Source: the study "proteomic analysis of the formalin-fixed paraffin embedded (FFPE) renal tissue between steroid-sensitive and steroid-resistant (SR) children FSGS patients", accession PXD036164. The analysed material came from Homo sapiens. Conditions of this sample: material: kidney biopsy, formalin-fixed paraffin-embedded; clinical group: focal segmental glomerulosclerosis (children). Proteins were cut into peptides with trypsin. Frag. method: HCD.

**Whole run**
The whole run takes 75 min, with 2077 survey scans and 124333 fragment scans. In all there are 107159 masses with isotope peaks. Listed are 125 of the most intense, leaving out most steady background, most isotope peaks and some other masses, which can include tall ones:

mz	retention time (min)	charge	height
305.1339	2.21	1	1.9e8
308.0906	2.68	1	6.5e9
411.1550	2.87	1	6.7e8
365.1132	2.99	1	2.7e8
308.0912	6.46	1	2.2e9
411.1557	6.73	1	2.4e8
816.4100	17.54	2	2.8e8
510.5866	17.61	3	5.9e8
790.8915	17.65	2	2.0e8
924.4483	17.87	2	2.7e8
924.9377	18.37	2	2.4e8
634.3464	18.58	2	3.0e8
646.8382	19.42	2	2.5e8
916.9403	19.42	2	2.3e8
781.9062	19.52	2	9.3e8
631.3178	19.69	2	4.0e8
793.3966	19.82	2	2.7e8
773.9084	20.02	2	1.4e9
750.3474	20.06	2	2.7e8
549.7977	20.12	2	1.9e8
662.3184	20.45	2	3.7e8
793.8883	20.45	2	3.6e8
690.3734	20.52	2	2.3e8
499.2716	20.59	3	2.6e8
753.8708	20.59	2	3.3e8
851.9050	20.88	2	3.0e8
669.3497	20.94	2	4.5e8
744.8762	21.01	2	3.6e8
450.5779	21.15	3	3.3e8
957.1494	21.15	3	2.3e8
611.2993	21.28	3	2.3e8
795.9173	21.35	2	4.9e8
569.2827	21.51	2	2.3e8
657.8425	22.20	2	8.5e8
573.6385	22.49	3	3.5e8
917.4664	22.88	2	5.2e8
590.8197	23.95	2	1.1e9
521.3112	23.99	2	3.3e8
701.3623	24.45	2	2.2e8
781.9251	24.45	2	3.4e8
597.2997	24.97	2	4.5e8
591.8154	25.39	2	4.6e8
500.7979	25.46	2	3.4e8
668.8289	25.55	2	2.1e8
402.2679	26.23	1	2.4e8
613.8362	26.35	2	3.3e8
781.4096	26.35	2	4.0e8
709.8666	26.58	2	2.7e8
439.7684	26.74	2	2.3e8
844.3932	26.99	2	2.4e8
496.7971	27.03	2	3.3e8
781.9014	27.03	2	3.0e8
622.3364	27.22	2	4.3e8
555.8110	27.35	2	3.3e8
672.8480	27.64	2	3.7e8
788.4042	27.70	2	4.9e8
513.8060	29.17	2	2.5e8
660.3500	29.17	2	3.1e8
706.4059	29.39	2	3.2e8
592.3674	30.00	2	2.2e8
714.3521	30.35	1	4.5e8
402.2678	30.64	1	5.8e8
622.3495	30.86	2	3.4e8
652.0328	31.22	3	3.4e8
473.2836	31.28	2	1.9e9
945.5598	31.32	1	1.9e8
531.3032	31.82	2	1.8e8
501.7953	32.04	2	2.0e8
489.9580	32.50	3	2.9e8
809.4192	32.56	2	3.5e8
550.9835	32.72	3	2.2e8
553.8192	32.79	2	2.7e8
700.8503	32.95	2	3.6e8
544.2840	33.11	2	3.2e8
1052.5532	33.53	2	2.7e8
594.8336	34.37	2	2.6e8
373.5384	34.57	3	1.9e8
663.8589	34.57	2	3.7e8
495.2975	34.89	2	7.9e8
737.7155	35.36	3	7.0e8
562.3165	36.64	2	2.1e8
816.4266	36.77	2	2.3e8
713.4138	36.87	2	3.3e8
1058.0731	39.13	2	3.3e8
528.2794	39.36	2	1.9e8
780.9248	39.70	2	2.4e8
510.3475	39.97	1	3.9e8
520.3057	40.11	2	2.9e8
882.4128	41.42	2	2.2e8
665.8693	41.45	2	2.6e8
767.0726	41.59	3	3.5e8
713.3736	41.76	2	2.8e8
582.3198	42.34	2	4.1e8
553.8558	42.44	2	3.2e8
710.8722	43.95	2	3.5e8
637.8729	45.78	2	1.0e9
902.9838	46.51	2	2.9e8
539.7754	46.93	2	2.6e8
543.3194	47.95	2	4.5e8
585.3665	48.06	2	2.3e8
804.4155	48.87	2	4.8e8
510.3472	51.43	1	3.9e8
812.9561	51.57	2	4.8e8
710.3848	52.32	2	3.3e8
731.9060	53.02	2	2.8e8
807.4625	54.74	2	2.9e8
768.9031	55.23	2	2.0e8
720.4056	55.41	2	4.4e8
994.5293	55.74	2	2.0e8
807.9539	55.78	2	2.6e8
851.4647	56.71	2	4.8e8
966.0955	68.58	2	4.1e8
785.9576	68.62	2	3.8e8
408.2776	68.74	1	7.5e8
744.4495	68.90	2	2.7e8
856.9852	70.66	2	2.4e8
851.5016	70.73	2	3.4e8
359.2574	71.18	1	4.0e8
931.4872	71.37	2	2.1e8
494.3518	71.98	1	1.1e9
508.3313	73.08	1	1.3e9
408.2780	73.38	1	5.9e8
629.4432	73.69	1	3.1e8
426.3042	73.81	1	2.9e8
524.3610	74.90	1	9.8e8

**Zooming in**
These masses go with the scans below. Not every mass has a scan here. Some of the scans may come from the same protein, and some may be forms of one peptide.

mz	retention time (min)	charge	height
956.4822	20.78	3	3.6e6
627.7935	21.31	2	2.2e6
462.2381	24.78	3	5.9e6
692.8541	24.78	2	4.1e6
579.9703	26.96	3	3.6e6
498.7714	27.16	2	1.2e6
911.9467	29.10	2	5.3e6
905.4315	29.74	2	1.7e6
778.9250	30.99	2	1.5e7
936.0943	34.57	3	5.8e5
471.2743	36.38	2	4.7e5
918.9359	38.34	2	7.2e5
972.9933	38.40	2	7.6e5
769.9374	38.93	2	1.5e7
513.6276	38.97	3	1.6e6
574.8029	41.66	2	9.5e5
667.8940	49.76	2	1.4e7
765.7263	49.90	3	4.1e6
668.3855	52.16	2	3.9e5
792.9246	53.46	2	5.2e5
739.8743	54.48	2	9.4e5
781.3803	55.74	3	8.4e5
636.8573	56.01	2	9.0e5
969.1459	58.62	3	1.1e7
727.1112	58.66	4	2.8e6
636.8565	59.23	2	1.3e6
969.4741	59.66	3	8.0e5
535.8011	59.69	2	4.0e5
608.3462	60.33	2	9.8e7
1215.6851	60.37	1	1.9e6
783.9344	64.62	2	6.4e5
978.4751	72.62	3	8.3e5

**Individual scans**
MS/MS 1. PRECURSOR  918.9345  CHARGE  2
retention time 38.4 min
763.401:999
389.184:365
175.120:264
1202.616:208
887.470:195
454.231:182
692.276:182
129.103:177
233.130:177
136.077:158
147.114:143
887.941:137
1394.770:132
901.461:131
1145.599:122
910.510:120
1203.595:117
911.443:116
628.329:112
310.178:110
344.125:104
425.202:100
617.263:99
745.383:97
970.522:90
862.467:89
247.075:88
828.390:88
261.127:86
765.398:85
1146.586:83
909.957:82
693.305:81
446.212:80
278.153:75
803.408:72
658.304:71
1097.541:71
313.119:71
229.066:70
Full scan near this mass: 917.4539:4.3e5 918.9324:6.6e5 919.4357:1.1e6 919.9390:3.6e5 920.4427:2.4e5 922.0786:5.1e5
Candidate sequences: {"[+27.9949]-M[+15.9949]APYQGPDAVPGALDYK": 0.85}
From: Alpha-actinin-4 (ACTN4, O43707)
Explained peaks:
y1-H2O 129.10
immonium Y 136.08
y1 147.11
b2-H2O 229.07
b2 247.08
y2 310.18
b3 344.13
int(PYQ) 389.18
y3 425.20
int(PGALD) 454.23
b6 692.28
y7-H2O 745.38
y7 763.40
y8 862.47
y11 1145.60
y12 1202.62

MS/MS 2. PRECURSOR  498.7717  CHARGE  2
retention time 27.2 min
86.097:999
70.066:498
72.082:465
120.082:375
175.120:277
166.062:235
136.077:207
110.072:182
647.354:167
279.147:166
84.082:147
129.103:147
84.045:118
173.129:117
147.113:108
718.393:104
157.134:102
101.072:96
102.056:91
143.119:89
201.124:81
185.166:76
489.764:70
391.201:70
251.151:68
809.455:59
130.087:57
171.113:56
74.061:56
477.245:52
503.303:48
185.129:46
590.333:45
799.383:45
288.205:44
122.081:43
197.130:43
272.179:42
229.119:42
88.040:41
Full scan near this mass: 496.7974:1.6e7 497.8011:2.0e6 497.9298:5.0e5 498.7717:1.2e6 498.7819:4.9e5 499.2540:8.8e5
Candidate sequences: {"[+27.9949]-HLAPEVFR": 0.85}
From: Actin-binding LIM protein 1 (ABLIM1, O14639)
Explained peaks:
immonium P 70.07
immonium V 72.08
immonium E-H2O 84.05
immonium L/I 86.10
immonium E 102.06
immonium H 110.07
immonium F 120.08
int(LA-CO) 157.13
b1 166.06
y1 175.12
int(LA) 185.13
int(EV-CO) 201.12
int(EV) 229.12
a2 251.15
b2 279.15
prec-H2O++ 489.76
y5 647.35
y6 718.39

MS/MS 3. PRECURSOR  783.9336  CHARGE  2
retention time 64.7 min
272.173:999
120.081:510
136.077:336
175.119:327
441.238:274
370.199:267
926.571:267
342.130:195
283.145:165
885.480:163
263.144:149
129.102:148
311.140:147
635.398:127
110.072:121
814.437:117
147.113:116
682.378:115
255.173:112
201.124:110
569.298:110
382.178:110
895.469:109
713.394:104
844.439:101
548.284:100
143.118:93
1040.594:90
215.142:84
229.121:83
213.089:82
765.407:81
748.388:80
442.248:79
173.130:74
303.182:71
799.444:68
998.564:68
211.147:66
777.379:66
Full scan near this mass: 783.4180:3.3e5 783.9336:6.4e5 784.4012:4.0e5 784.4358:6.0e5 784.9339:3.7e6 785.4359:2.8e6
Candidate sequences: {"[+27.9949]-LLDAQLATGGIVDPR": 0.90}
From: Plectin (PLEC, Q15149)
Explained peaks:
y1 175.12
int(LD-CO) 201.12
int(DP) 213.09
int(LD) 229.12
b2 255.17
y2 272.17
b3 370.20
b4 441.24
b5 569.30
b6 682.38
y7 713.39
y8 814.44
y9 885.48
y10 998.56

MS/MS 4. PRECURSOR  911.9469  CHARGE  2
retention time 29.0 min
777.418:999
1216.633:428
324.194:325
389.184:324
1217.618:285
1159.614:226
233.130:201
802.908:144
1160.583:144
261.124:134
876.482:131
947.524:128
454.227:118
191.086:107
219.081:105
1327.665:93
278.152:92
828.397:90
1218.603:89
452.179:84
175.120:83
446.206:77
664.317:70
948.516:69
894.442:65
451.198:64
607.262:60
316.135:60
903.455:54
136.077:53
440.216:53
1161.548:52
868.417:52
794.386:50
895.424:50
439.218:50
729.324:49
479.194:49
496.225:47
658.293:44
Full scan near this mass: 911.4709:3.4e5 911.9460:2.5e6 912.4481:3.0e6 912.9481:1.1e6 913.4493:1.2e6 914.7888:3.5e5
Candidate sequences: unknown

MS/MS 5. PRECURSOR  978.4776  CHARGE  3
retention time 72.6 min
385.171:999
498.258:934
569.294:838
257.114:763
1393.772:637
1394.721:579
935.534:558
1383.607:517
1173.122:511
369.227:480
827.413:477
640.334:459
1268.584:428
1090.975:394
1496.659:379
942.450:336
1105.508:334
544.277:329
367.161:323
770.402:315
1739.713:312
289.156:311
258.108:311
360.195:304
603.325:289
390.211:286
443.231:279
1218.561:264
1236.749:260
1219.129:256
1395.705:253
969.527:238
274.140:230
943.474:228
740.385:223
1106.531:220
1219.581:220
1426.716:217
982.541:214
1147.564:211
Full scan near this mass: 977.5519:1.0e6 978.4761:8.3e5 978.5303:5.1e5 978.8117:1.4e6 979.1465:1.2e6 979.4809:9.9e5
Candidate sequences: {"[+27.9949]-VEQIAAIAQELNELDYYDSHNVNTR": 0.90}
From: Alpha-actinin-4 (ACTN4, O43707)
Explained peaks:
b2 257.11
int(EQ) 258.11
b3-H2O 367.16
b3 385.17
y3 390.21
b4 498.26
b5 569.29
y5 603.33
b6 640.33
y6 740.39
y7 827.41
y8 942.45
y9 1105.51
y21++ 1218.56
y10 1268.58
y11 1383.61
y12 1496.66

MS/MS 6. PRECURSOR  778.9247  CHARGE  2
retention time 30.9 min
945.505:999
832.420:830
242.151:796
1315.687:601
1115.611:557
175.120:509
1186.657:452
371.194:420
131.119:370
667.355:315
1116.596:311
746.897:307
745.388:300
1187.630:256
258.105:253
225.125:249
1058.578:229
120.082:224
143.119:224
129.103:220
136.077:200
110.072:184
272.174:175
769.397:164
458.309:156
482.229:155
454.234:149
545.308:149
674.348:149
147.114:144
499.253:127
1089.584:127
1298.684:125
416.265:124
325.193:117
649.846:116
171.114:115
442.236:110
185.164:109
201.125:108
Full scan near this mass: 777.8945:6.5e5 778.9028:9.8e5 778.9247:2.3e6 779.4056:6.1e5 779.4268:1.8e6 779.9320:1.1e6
Candidate sequences: {"LQEAGILSAEELQR": 0.99}
From: Plectin (PLEC, Q15149)
Explained peaks:
int(GI-CO) 143.12
int(GI) 171.11
y1 175.12
int(LS) 201.13
b2-NH3 225.13
b2 242.15
b3 371.19
y3 416.27
b4 442.24
b5-NH3 482.23
b5 499.25
y4 545.31
y5 674.35
y6 745.39
y7 832.42
y8 945.51
y9 1058.58
y10 1115.61
y11 1186.66
y12 1315.69

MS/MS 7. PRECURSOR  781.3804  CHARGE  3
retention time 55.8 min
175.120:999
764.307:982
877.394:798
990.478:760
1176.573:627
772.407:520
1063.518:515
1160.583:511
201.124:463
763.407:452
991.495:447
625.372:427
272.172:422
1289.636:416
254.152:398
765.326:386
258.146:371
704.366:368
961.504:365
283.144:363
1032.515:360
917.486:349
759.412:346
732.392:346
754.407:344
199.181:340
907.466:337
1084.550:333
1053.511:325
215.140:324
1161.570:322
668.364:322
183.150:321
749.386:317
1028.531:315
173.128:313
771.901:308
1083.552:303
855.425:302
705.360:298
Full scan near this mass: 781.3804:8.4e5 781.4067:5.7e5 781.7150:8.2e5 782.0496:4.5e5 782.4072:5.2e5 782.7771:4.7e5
Candidate sequences: {"SPGTWTIYFEGADYESHLLR": 0.90}
From: Afadin (AFDN, P55196)
Explained peaks:
y1 175.12
y5 625.37
y6 754.41
y7 917.49
y16-H2O++ 991.50
y8 1032.52
b9 1053.51
y10 1160.58
y11 1289.64

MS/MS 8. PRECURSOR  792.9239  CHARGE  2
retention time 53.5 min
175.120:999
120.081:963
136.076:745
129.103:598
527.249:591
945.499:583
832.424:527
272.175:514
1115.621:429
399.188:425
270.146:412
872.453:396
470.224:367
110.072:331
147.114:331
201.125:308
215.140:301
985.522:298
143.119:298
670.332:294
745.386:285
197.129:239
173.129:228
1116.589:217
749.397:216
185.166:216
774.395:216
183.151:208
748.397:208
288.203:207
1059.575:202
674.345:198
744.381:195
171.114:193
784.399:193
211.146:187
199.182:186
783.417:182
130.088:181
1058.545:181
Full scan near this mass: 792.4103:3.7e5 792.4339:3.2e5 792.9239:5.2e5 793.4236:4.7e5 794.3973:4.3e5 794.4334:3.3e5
Against scan 6, this peptide measures about 28.00 Da heavier. The peaks in common include that scan's y1, y5, y6, y7, y8 and y10. Shifted by that mass: scan 6's b2 to 270.15, b3 to 399.19, b4 to 470.22, b5 to 527.25.
Candidate sequences: {"[+27.9949]-LQEAGILSAEELQR": 0.90}
From: Plectin (PLEC, Q15149)
Explained peaks:
y1 175.12
b2 270.15
b3 399.19
b4 470.22
b5 527.25
y5 674.35
y6 745.39
prec-NH3++ 784.40
y7 832.42
y8 945.50
y10 1115.62

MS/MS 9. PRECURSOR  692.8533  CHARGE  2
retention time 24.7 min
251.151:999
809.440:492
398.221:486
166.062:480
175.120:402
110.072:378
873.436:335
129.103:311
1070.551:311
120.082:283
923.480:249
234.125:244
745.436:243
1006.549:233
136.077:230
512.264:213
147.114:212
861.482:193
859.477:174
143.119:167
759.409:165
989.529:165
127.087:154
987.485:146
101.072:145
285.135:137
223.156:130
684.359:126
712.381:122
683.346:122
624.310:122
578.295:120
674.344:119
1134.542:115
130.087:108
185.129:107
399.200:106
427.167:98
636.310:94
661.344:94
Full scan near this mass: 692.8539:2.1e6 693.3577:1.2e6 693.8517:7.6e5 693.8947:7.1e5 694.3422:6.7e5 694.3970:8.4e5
Candidate sequences: {"IHFNPPLPM[+15.9949]M[+15.9949]R": 0.99}
From: Amine oxidase [flavin-containing] B (MAOB, P27338)
Explained peaks:
immonium H 110.07
immonium F 120.08
y1 175.12
a2 223.16
b2 251.15
b3 398.22
b4 512.26
y10++ 636.31
y6-CH4SO 712.38
y7-CH4SO 809.44
y7 873.44
y8-CH4SO 923.48
y8 987.49
y9-CH4SO 1070.55
y9 1134.54

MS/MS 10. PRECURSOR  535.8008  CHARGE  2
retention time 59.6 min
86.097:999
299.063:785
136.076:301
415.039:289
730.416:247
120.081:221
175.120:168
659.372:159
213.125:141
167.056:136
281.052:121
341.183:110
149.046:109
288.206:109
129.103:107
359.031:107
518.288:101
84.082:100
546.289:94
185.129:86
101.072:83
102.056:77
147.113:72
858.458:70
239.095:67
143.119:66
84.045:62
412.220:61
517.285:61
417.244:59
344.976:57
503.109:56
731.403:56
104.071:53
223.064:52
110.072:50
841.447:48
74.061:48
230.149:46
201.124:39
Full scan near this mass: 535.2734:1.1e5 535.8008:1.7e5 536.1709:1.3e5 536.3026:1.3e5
Candidate sequences: {"[+27.9949]-ALQALEELR": 0.85}
From: Plectin (PLEC, Q15149)
Explained peaks:
immonium E-H2O 84.05
immonium L/I 86.10
immonium Q 101.07
immonium E 102.06
y1 175.12
a2 185.13
b2 213.13
y2 288.21
b3 341.18
b4 412.22
y3 417.24
y4 546.29
y5 659.37
y6 730.42
y7-NH3 841.45
y7 858.46

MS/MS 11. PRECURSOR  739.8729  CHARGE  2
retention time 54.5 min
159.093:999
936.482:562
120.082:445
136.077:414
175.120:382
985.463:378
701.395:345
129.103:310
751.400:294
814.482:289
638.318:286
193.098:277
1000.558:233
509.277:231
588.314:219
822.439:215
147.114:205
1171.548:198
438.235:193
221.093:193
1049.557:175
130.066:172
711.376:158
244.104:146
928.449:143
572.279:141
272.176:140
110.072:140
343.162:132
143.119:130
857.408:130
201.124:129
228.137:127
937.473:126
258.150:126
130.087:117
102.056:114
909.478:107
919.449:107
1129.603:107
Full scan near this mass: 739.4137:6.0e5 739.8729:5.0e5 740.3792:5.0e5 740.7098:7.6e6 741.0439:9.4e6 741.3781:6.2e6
Candidate sequences: {"GYEEWLLNE[+57.0215]IR": 0.70}
From: Alpha-actinin-4 (ACTN4, O43707) (or a close relative), if the peptide is right
Explained peaks:
immonium E 102.06
immonium Y 136.08
immonium W 159.09
y1 175.12
a2 193.10
b2 221.09
y4 588.31
y5 701.40
y6 814.48
y7 1000.56
y8 1129.60

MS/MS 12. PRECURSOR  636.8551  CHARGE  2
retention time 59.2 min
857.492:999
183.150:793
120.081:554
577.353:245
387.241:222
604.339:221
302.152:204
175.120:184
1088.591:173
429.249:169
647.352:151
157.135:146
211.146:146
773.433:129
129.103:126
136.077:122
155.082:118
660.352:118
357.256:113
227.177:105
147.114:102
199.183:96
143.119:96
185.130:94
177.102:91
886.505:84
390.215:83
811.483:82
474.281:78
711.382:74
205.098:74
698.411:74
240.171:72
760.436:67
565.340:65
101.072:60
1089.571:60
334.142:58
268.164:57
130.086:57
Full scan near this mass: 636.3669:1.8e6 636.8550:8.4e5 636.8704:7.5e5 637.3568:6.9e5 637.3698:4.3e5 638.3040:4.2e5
Candidate sequences: {"LASDLLE[+57.0215]WIR": 0.90}
From: Alpha-actinin-4 (ACTN4, O43707) (or a close relative)
Explained peaks:
a2 157.14
y1 175.12
b2 185.13
y3 474.28
y4 660.35
y5 773.43
y6 886.51
y8 1088.59

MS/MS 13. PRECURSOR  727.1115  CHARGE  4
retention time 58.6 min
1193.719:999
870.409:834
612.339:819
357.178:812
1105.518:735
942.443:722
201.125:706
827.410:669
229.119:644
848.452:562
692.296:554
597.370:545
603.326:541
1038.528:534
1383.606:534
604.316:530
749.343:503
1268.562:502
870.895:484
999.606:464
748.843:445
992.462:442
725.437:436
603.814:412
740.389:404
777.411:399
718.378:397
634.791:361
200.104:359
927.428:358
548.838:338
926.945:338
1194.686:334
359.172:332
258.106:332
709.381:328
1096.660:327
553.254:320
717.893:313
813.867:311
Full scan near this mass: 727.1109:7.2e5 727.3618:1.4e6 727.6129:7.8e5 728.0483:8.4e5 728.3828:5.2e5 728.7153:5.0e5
Compared with scan 5, this peptide measures about 27.99 Da lighter. Shared peaks include scan 5's y5, y6, y7, y8, y9, y10 and y11. Shifted by that mass: scan 5's b2 to 229.12, b3 to 357.18, b6 to 612.34.
Candidate sequences: {"VEQIAAIAQELNELDYYDSHNVNTR": 0.99}
From: Alpha-actinin-4 (ACTN4, O43707)
Explained peaks:
int(AQ) 200.10
a2 201.13
b2 229.12
b3 357.18
y9++ 553.25
y5 603.33
b6 612.34
y10++ 634.79
y11++ 692.30
y6 740.39
y12++ 748.84
y12++ iso1 749.34
y7 827.41
y15++ 926.95
y8 942.44
y9 1105.52
y10 1268.56
y11 1383.61

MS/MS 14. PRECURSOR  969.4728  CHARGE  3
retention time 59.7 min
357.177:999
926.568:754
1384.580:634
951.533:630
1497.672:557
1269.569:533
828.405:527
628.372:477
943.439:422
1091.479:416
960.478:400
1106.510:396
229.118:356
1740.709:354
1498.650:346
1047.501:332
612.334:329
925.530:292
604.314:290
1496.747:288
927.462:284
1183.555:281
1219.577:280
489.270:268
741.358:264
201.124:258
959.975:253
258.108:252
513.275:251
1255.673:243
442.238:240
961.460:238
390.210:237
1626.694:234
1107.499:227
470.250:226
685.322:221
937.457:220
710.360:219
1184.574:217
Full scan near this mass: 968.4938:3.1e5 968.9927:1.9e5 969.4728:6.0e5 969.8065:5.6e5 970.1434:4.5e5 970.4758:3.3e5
Compared with scan 13, the neutral mass is about 0.98 Da heavier. Recurring here: that scan's b2, b3 and b6. Shifted by that mass: that scan's y5 to 604.31, y6 to 741.36, y7 to 828.41, y8 to 943.44, y10 to 1269.57.
Candidate sequences: {"VEQIAAIAQELNELDYYDSHN[+0.9840]VNTR": 0.98}
From: Alpha-actinin-4 (ACTN4, O43707)
Explained peaks:
a2 201.12
b2 229.12
int(EQ) 258.11
b3 357.18
y3 390.21
y4 489.27
y5 604.31
b6 612.33
y6 741.36
y7 828.41
y8 943.44
y18++ 1091.48
y20++ 1183.56
y10 1269.57
y11 1384.58
y12 1497.67
y13 1626.69

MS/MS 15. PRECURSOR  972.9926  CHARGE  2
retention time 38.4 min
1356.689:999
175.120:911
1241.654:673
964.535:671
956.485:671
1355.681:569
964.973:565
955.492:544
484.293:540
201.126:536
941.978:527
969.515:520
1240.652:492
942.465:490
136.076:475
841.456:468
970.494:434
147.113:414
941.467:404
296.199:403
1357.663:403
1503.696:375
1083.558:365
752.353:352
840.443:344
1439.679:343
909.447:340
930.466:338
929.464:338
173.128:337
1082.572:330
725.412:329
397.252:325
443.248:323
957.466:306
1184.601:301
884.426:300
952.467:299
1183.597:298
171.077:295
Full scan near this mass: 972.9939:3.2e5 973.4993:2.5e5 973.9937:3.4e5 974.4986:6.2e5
Candidate sequences: {"ISIEM[+15.9949]NGTLEDQ[+0.9840]LSHLK": 0.90, "ISIEM[+15.9949]N[+0.9840]GTLEDQLSHLK": 0.05}
Localization is not certain.
From: Alpha-actinin-4 (ACTN4, O43707)
Explained peaks (first sequence):
y1 147.11
a2 173.13
b2 201.13
b3-H2O 296.20
y3 397.25
b4 443.25
y4 484.29
y7 841.46
y8-H2O 952.47
b9-H2O 957.47
y8 970.49
y9 1083.56
y10 1184.60
y11 1241.65
y12 1355.68

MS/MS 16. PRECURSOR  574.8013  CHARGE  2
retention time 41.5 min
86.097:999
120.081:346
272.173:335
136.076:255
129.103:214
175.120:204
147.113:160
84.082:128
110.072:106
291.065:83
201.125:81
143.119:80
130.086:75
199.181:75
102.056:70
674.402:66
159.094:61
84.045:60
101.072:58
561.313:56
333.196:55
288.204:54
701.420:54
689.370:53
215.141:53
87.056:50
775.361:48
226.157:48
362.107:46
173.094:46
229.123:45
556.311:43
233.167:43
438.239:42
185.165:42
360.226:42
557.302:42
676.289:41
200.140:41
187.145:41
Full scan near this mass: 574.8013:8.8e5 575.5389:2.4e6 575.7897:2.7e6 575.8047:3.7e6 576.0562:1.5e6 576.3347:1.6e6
Candidate sequences: {"[+27.9949]-M[+15.9949]DAILTEAIK": 0.55}
From: Heterochromatin protein 1-binding protein 3 (HP1BP3, Q5SSJ5), if the peptide is right
Explained peaks:
immonium E-H2O 84.05
immonium K-NH3 84.08
immonium L/I 86.10
immonium E 102.06
y1-H2O 129.10
y1-NH3 130.09
y1 147.11
b2 291.07
b3 362.11
y5 561.31
y6 674.40

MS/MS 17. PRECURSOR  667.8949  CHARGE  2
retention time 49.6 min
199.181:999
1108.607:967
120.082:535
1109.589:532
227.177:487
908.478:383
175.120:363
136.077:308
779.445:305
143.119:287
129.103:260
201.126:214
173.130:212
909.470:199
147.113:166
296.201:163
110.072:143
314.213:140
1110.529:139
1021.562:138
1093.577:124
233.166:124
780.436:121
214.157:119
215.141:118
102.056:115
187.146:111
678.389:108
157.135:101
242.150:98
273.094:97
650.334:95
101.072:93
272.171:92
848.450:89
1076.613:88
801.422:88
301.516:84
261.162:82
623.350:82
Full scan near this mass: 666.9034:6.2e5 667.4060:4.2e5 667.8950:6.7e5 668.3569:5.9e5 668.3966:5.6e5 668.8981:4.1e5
Candidate sequences: {"IISLETYNLLR": 0.99}
From: Plectin (PLEC, Q15149)
Explained peaks:
immonium E 102.06
immonium Y 136.08
int(IS-CO) 173.13
y1 175.12
a2 199.18
int(IS) 201.13
b2 227.18
b3-H2O 296.20
b3 314.21
y5 678.39
y6 779.45
y7 908.48
y8 1021.56
y9 1108.61

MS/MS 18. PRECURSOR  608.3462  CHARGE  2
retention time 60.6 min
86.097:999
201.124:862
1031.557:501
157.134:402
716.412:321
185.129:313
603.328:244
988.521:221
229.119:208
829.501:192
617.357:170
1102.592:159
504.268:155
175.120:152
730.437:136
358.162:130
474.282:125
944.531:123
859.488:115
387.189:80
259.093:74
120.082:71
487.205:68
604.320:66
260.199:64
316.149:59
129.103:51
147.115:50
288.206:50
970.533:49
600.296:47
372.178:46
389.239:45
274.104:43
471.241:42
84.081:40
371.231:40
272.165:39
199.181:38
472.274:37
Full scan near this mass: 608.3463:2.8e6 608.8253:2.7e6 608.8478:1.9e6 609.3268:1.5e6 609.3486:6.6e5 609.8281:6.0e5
Compared with scan 12, the neutral mass is about 57.02 Da lighter. Shared peaks include scan 12's b2, y1 and y3. Shifted by that mass: that scan's y4 to 603.33, y5 to 716.41, y6 to 829.50, y8 to 1031.56.
Candidate sequences: {"LASDLLEWIR": 0.99}
From: Alpha-actinin-4 (ACTN4, O43707) (or a close relative)
Explained peaks:
immonium L/I 86.10
a2 157.13
y1 175.12
b2 185.13
b3 272.17
int(ASD) 274.10
y2 288.21
int(SDL) 316.15
b4 387.19
y3 474.28
y4 603.33
y5 716.41
y6 829.50
y7 944.53
y8 1031.56
y9 1102.59
Probably mixed in: DIEEIIDELK (2+, m/z 608.83): y1 147.12, b2 229.12, y2 260.20, b3 358.16, y3 389.24, b4 487.21, y4 504.27, y5 617.36, y6 730.44, y8 988.52

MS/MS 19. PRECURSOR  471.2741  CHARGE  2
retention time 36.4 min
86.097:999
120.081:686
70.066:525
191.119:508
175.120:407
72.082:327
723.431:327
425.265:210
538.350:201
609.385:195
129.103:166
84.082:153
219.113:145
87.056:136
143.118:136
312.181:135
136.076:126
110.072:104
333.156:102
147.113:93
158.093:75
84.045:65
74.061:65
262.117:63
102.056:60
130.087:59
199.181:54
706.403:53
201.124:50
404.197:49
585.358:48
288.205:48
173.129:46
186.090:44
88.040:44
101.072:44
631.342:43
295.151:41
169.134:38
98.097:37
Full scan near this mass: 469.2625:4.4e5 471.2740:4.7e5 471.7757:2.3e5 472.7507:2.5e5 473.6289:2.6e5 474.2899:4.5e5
Candidate sequences: {"AFNALIHR": 0.99}
From: Alpha-actinin-4 (ACTN4, O43707) (or a close relative)
Explained peaks:
immonium L/I 86.10
immonium N 87.06
immonium H 110.07
immonium F 120.08
y1-NH3 158.09
y1 175.12
int(NA) 186.09
a2 191.12
b2 219.11
y2-NH3 295.15
y2 312.18
b3 333.16
b4 404.20
y3 425.27
y4 538.35
y5 609.39
y6-NH3 706.40
y6 723.43

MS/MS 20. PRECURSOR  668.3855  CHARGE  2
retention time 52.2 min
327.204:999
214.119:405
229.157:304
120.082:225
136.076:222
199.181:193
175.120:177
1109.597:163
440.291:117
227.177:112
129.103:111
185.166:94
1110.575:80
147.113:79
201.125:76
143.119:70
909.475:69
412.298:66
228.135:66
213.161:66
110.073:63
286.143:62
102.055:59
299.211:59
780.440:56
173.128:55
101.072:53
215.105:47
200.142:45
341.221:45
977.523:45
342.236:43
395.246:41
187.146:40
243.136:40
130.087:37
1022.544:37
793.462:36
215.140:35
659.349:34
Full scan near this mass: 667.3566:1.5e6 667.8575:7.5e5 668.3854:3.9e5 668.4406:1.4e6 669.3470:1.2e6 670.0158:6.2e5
Compared with scan 17, the neutral mass is about 0.98 Da heavier. Recurring here: scan 17's b2 and y1. Shifted by that mass: scan 17's y6 to 780.44, y7 to 909.48, y8 to 1022.54, y9 to 1109.60.
Candidate sequences: {"IISLETYN[+0.9840]LLR": 0.90}
From: Plectin (PLEC, Q15149)
Explained peaks:
immonium E 102.06
immonium Y 136.08
y1 175.12
a2 199.18
b2 227.18
y6 780.44
y7 909.48
y8 1022.54
y9 1109.60

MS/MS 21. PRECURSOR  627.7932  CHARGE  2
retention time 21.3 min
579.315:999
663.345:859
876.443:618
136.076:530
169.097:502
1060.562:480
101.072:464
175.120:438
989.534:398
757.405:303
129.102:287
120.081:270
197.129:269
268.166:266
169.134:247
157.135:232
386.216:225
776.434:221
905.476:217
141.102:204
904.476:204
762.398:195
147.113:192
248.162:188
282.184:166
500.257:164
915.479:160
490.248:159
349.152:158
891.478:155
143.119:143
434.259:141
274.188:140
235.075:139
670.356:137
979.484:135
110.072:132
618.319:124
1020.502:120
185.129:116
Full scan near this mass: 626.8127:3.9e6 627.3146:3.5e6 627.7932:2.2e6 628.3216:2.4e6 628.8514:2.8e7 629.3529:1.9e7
Candidate sequences: {"M[+15.9949]SEDLPYEVR": 0.98}
From: Aspartoacylase (ASPA, P45381)
Explained peaks:
immonium Y 136.08
y1 175.12
b2 235.08
y2 274.19
y5 663.35
y6 776.43
y8 1020.50

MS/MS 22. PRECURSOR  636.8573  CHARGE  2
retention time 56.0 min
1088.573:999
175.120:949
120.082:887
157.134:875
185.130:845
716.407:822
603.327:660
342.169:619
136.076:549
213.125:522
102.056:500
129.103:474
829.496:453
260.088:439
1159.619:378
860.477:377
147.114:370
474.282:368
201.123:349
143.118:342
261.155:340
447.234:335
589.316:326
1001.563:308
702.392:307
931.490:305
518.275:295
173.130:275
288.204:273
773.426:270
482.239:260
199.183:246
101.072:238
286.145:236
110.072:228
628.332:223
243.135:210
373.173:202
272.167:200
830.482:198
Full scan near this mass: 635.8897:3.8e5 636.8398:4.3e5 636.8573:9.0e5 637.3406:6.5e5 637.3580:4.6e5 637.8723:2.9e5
The same precursor as scan 12, but 3 min earlier. A modification may sit on another residue here, which would move the fragments between the two sites. The peaks in common include scan 12's b2, y1, y3 and y8.
Candidate sequences: {"LASD[+57.0215]LLEWIR": 0.75}
From: Alpha-actinin-4 (ACTN4, O43707) (or a close relative), if the peptide is right
Explained peaks:
immonium E 102.06
a2 157.13
y1 175.12
b2 185.13
int(LE) 243.14
int(SD[+57.0215]) 260.09
y2 288.20
int(SD[+57.0215]L) 373.17
y3 474.28
y4 603.33
prec-NH3++ 628.33
y5 716.41
y6 829.50
y8 1088.57
y9 1159.62

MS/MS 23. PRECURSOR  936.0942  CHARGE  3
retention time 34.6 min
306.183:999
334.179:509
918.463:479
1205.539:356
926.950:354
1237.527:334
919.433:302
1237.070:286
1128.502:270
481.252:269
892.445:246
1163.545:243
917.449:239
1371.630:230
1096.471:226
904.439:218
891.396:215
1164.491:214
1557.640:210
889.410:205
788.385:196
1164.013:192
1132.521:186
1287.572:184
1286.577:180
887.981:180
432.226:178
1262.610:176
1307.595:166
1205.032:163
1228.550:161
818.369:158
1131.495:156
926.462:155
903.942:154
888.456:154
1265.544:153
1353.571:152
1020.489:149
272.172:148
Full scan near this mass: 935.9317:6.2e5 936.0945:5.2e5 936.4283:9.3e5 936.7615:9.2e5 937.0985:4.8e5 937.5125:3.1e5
Candidate sequences: {"[+57.0215]-IYFAGTETATHWSGYM[+15.9949]EGAVEAGER": 0.35}
From: Amine oxidase [flavin-containing] B (MAOB, P27338), if the peptide is right
Explained peaks:
a2 306.18
b2 334.18
y4 432.23
b3 481.25
y8 788.39
y16-H2O++ 889.41
y9 917.45
y11-CH4SO 1163.55
y23-NH3++ 1228.55
y23++ 1237.07
b24-H2O++ 1307.60
y13-H2O 1353.57
y14 1557.64

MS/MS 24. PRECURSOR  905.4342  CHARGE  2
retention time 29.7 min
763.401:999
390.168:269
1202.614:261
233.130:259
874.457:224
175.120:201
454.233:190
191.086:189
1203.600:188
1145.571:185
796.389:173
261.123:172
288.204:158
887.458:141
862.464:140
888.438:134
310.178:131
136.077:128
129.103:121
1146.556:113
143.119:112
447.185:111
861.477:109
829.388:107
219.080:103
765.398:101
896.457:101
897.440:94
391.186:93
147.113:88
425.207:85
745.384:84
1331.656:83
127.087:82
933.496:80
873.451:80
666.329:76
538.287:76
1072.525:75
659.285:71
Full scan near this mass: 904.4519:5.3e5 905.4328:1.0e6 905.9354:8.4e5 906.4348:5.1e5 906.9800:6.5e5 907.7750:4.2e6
Against scan 1, the neutral mass is about 27.00 Da lighter. Shared peaks include that scan's y1, y2, y3, y7, y8 and y12.
Candidate sequences: {"M[+15.9949]APYQ[+0.9840]GPDAVPGALDYK": 0.95}
From: Alpha-actinin-4 (ACTN4, O43707)
Explained peaks:
y1-H2O 129.10
immonium Y 136.08
y1 147.11
a2 191.09
b2 219.08
int(PY-CO) 233.13
int(PY) 261.12
y2 310.18
int(PYQ[+0.9840]) 390.17
y3 425.21
int(PYQ[+0.9840]G) 447.19
int(PGALD) 454.23
y4 538.29
y13++ 666.33
y7-H2O 745.38
y7 763.40
y15++ 796.39
y8 862.46
y9 933.50
y11 1145.57
y12 1202.61
y13 1331.66

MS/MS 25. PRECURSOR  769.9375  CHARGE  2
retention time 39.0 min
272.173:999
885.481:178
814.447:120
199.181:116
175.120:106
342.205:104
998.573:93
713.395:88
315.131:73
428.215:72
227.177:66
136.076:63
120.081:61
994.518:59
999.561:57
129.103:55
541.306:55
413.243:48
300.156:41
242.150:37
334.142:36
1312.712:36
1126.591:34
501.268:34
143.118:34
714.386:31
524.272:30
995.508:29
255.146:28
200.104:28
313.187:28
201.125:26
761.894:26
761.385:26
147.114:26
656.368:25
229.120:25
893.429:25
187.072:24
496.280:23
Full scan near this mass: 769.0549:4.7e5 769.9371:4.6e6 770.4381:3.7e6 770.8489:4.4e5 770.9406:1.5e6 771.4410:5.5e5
Compared with scan 3, the neutral mass is about 27.99 Da lighter. Recurring here: that scan's y1, y2, y7, y8, y9 and y10. Moved by the same mass: that scan's b2 to 227.18, b3 to 342.21, b4 to 413.24, b5 to 541.31.
Candidate sequences: {"LLDAQLATGGIVDPR": 0.99}
From: Plectin (PLEC, Q15149)
Explained peaks:
y1 175.12
int(DA) 187.07
a2 199.18
int(AQ) 200.10
int(LD-CO) 201.13
b2 227.18
int(LD) 229.12
int(QL) 242.15
y2-NH3 255.15
y2 272.17
int(LDA) 300.16
int(AQL) 313.19
int(DAQ) 315.13
b3 342.21
b4 413.24
int(LDAQ) 428.22
b5-NH3 524.27
b5 541.31
y6 656.37
y7 713.40
y8 814.45
y9 885.48
y10 998.57
y13 1312.71

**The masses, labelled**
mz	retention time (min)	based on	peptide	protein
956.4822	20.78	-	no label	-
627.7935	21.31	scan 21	M[+15.9949]SEDLPYEVR	ASPA
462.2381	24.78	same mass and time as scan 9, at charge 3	IHFNPPLPM[+15.9949]M[+15.9949]R	MAOB
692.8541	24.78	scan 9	IHFNPPLPM[+15.9949]M[+15.9949]R	MAOB
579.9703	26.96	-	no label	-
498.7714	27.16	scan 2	[+27.9949]-HLAPEVFR	ABLIM1
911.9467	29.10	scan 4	no label	-
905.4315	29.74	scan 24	M[+15.9949]APYQ[+0.9840]GPDAVPGALDYK	ACTN4
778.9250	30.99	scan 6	LQEAGILSAEELQR	PLEC
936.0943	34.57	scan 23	[+57.0215]-IYFAGTETATHWSGYM[+15.9949]EGAVEAGER (only a guess)	MAOB, if the peptide is right
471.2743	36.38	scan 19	AFNALIHR	ACTN4 (or a close relative)
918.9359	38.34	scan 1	[+27.9949]-M[+15.9949]APYQGPDAVPGALDYK	ACTN4
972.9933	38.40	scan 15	ISIEM[+15.9949]NGTLEDQ[+0.9840]LSHLK (site uncertain)	ACTN4
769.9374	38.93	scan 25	LLDAQLATGGIVDPR	PLEC
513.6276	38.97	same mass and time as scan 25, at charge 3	LLDAQLATGGIVDPR	PLEC
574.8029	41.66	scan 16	[+27.9949]-M[+15.9949]DAILTEAIK (uncertain)	HP1BP3, if the peptide is right
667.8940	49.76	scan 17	IISLETYNLLR	PLEC
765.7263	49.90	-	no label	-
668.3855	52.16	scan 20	IISLETYN[+0.9840]LLR	PLEC
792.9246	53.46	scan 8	[+27.9949]-LQEAGILSAEELQR	PLEC
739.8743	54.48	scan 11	GYEEWLLNE[+57.0215]IR (uncertain)	ACTN4 (or a close relative), if the peptide is right
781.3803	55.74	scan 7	SPGTWTIYFEGADYESHLLR	AFDN
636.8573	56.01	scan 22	LASD[+57.0215]LLEWIR (uncertain)	ACTN4 (or a close relative), if the peptide is right
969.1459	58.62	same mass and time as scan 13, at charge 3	VEQIAAIAQELNELDYYDSHNVNTR	ACTN4
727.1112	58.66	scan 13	VEQIAAIAQELNELDYYDSHNVNTR	ACTN4
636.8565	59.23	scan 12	LASDLLE[+57.0215]WIR	ACTN4 (or a close relative)
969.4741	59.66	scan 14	VEQIAAIAQELNELDYYDSHN[+0.9840]VNTR	ACTN4
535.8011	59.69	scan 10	[+27.9949]-ALQALEELR	PLEC
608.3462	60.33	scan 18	LASDLLEWIR	ACTN4 (or a close relative)
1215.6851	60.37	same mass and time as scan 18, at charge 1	LASDLLEWIR	ACTN4 (or a close relative)
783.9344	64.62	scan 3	[+27.9949]-LLDAQLATGGIVDPR	PLEC
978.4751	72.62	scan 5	[+27.9949]-VEQIAAIAQELNELDYYDSHNVNTR	ACTN4

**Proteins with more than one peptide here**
- Scans 1, 5, 12, 13, 14, 15, 18, 19 and 24: 5 peptides of Alpha-actinin-4 (ACTN4, O43707). These scans cover residues 197-204, 301-310, 470-494, 675-691 and 883-899 of its 911 residues. 2 of the peptides could also come from a close relative. Scans 11 and 22 may belong here too.
- Scans 3, 6, 8, 10, 17, 20 and 25: 4 peptides of Plectin (PLEC, Q15149). These scans cover residues 1671-1679, 2795-2808, 3794-3804 and 3936-3950 of its 4684 residues.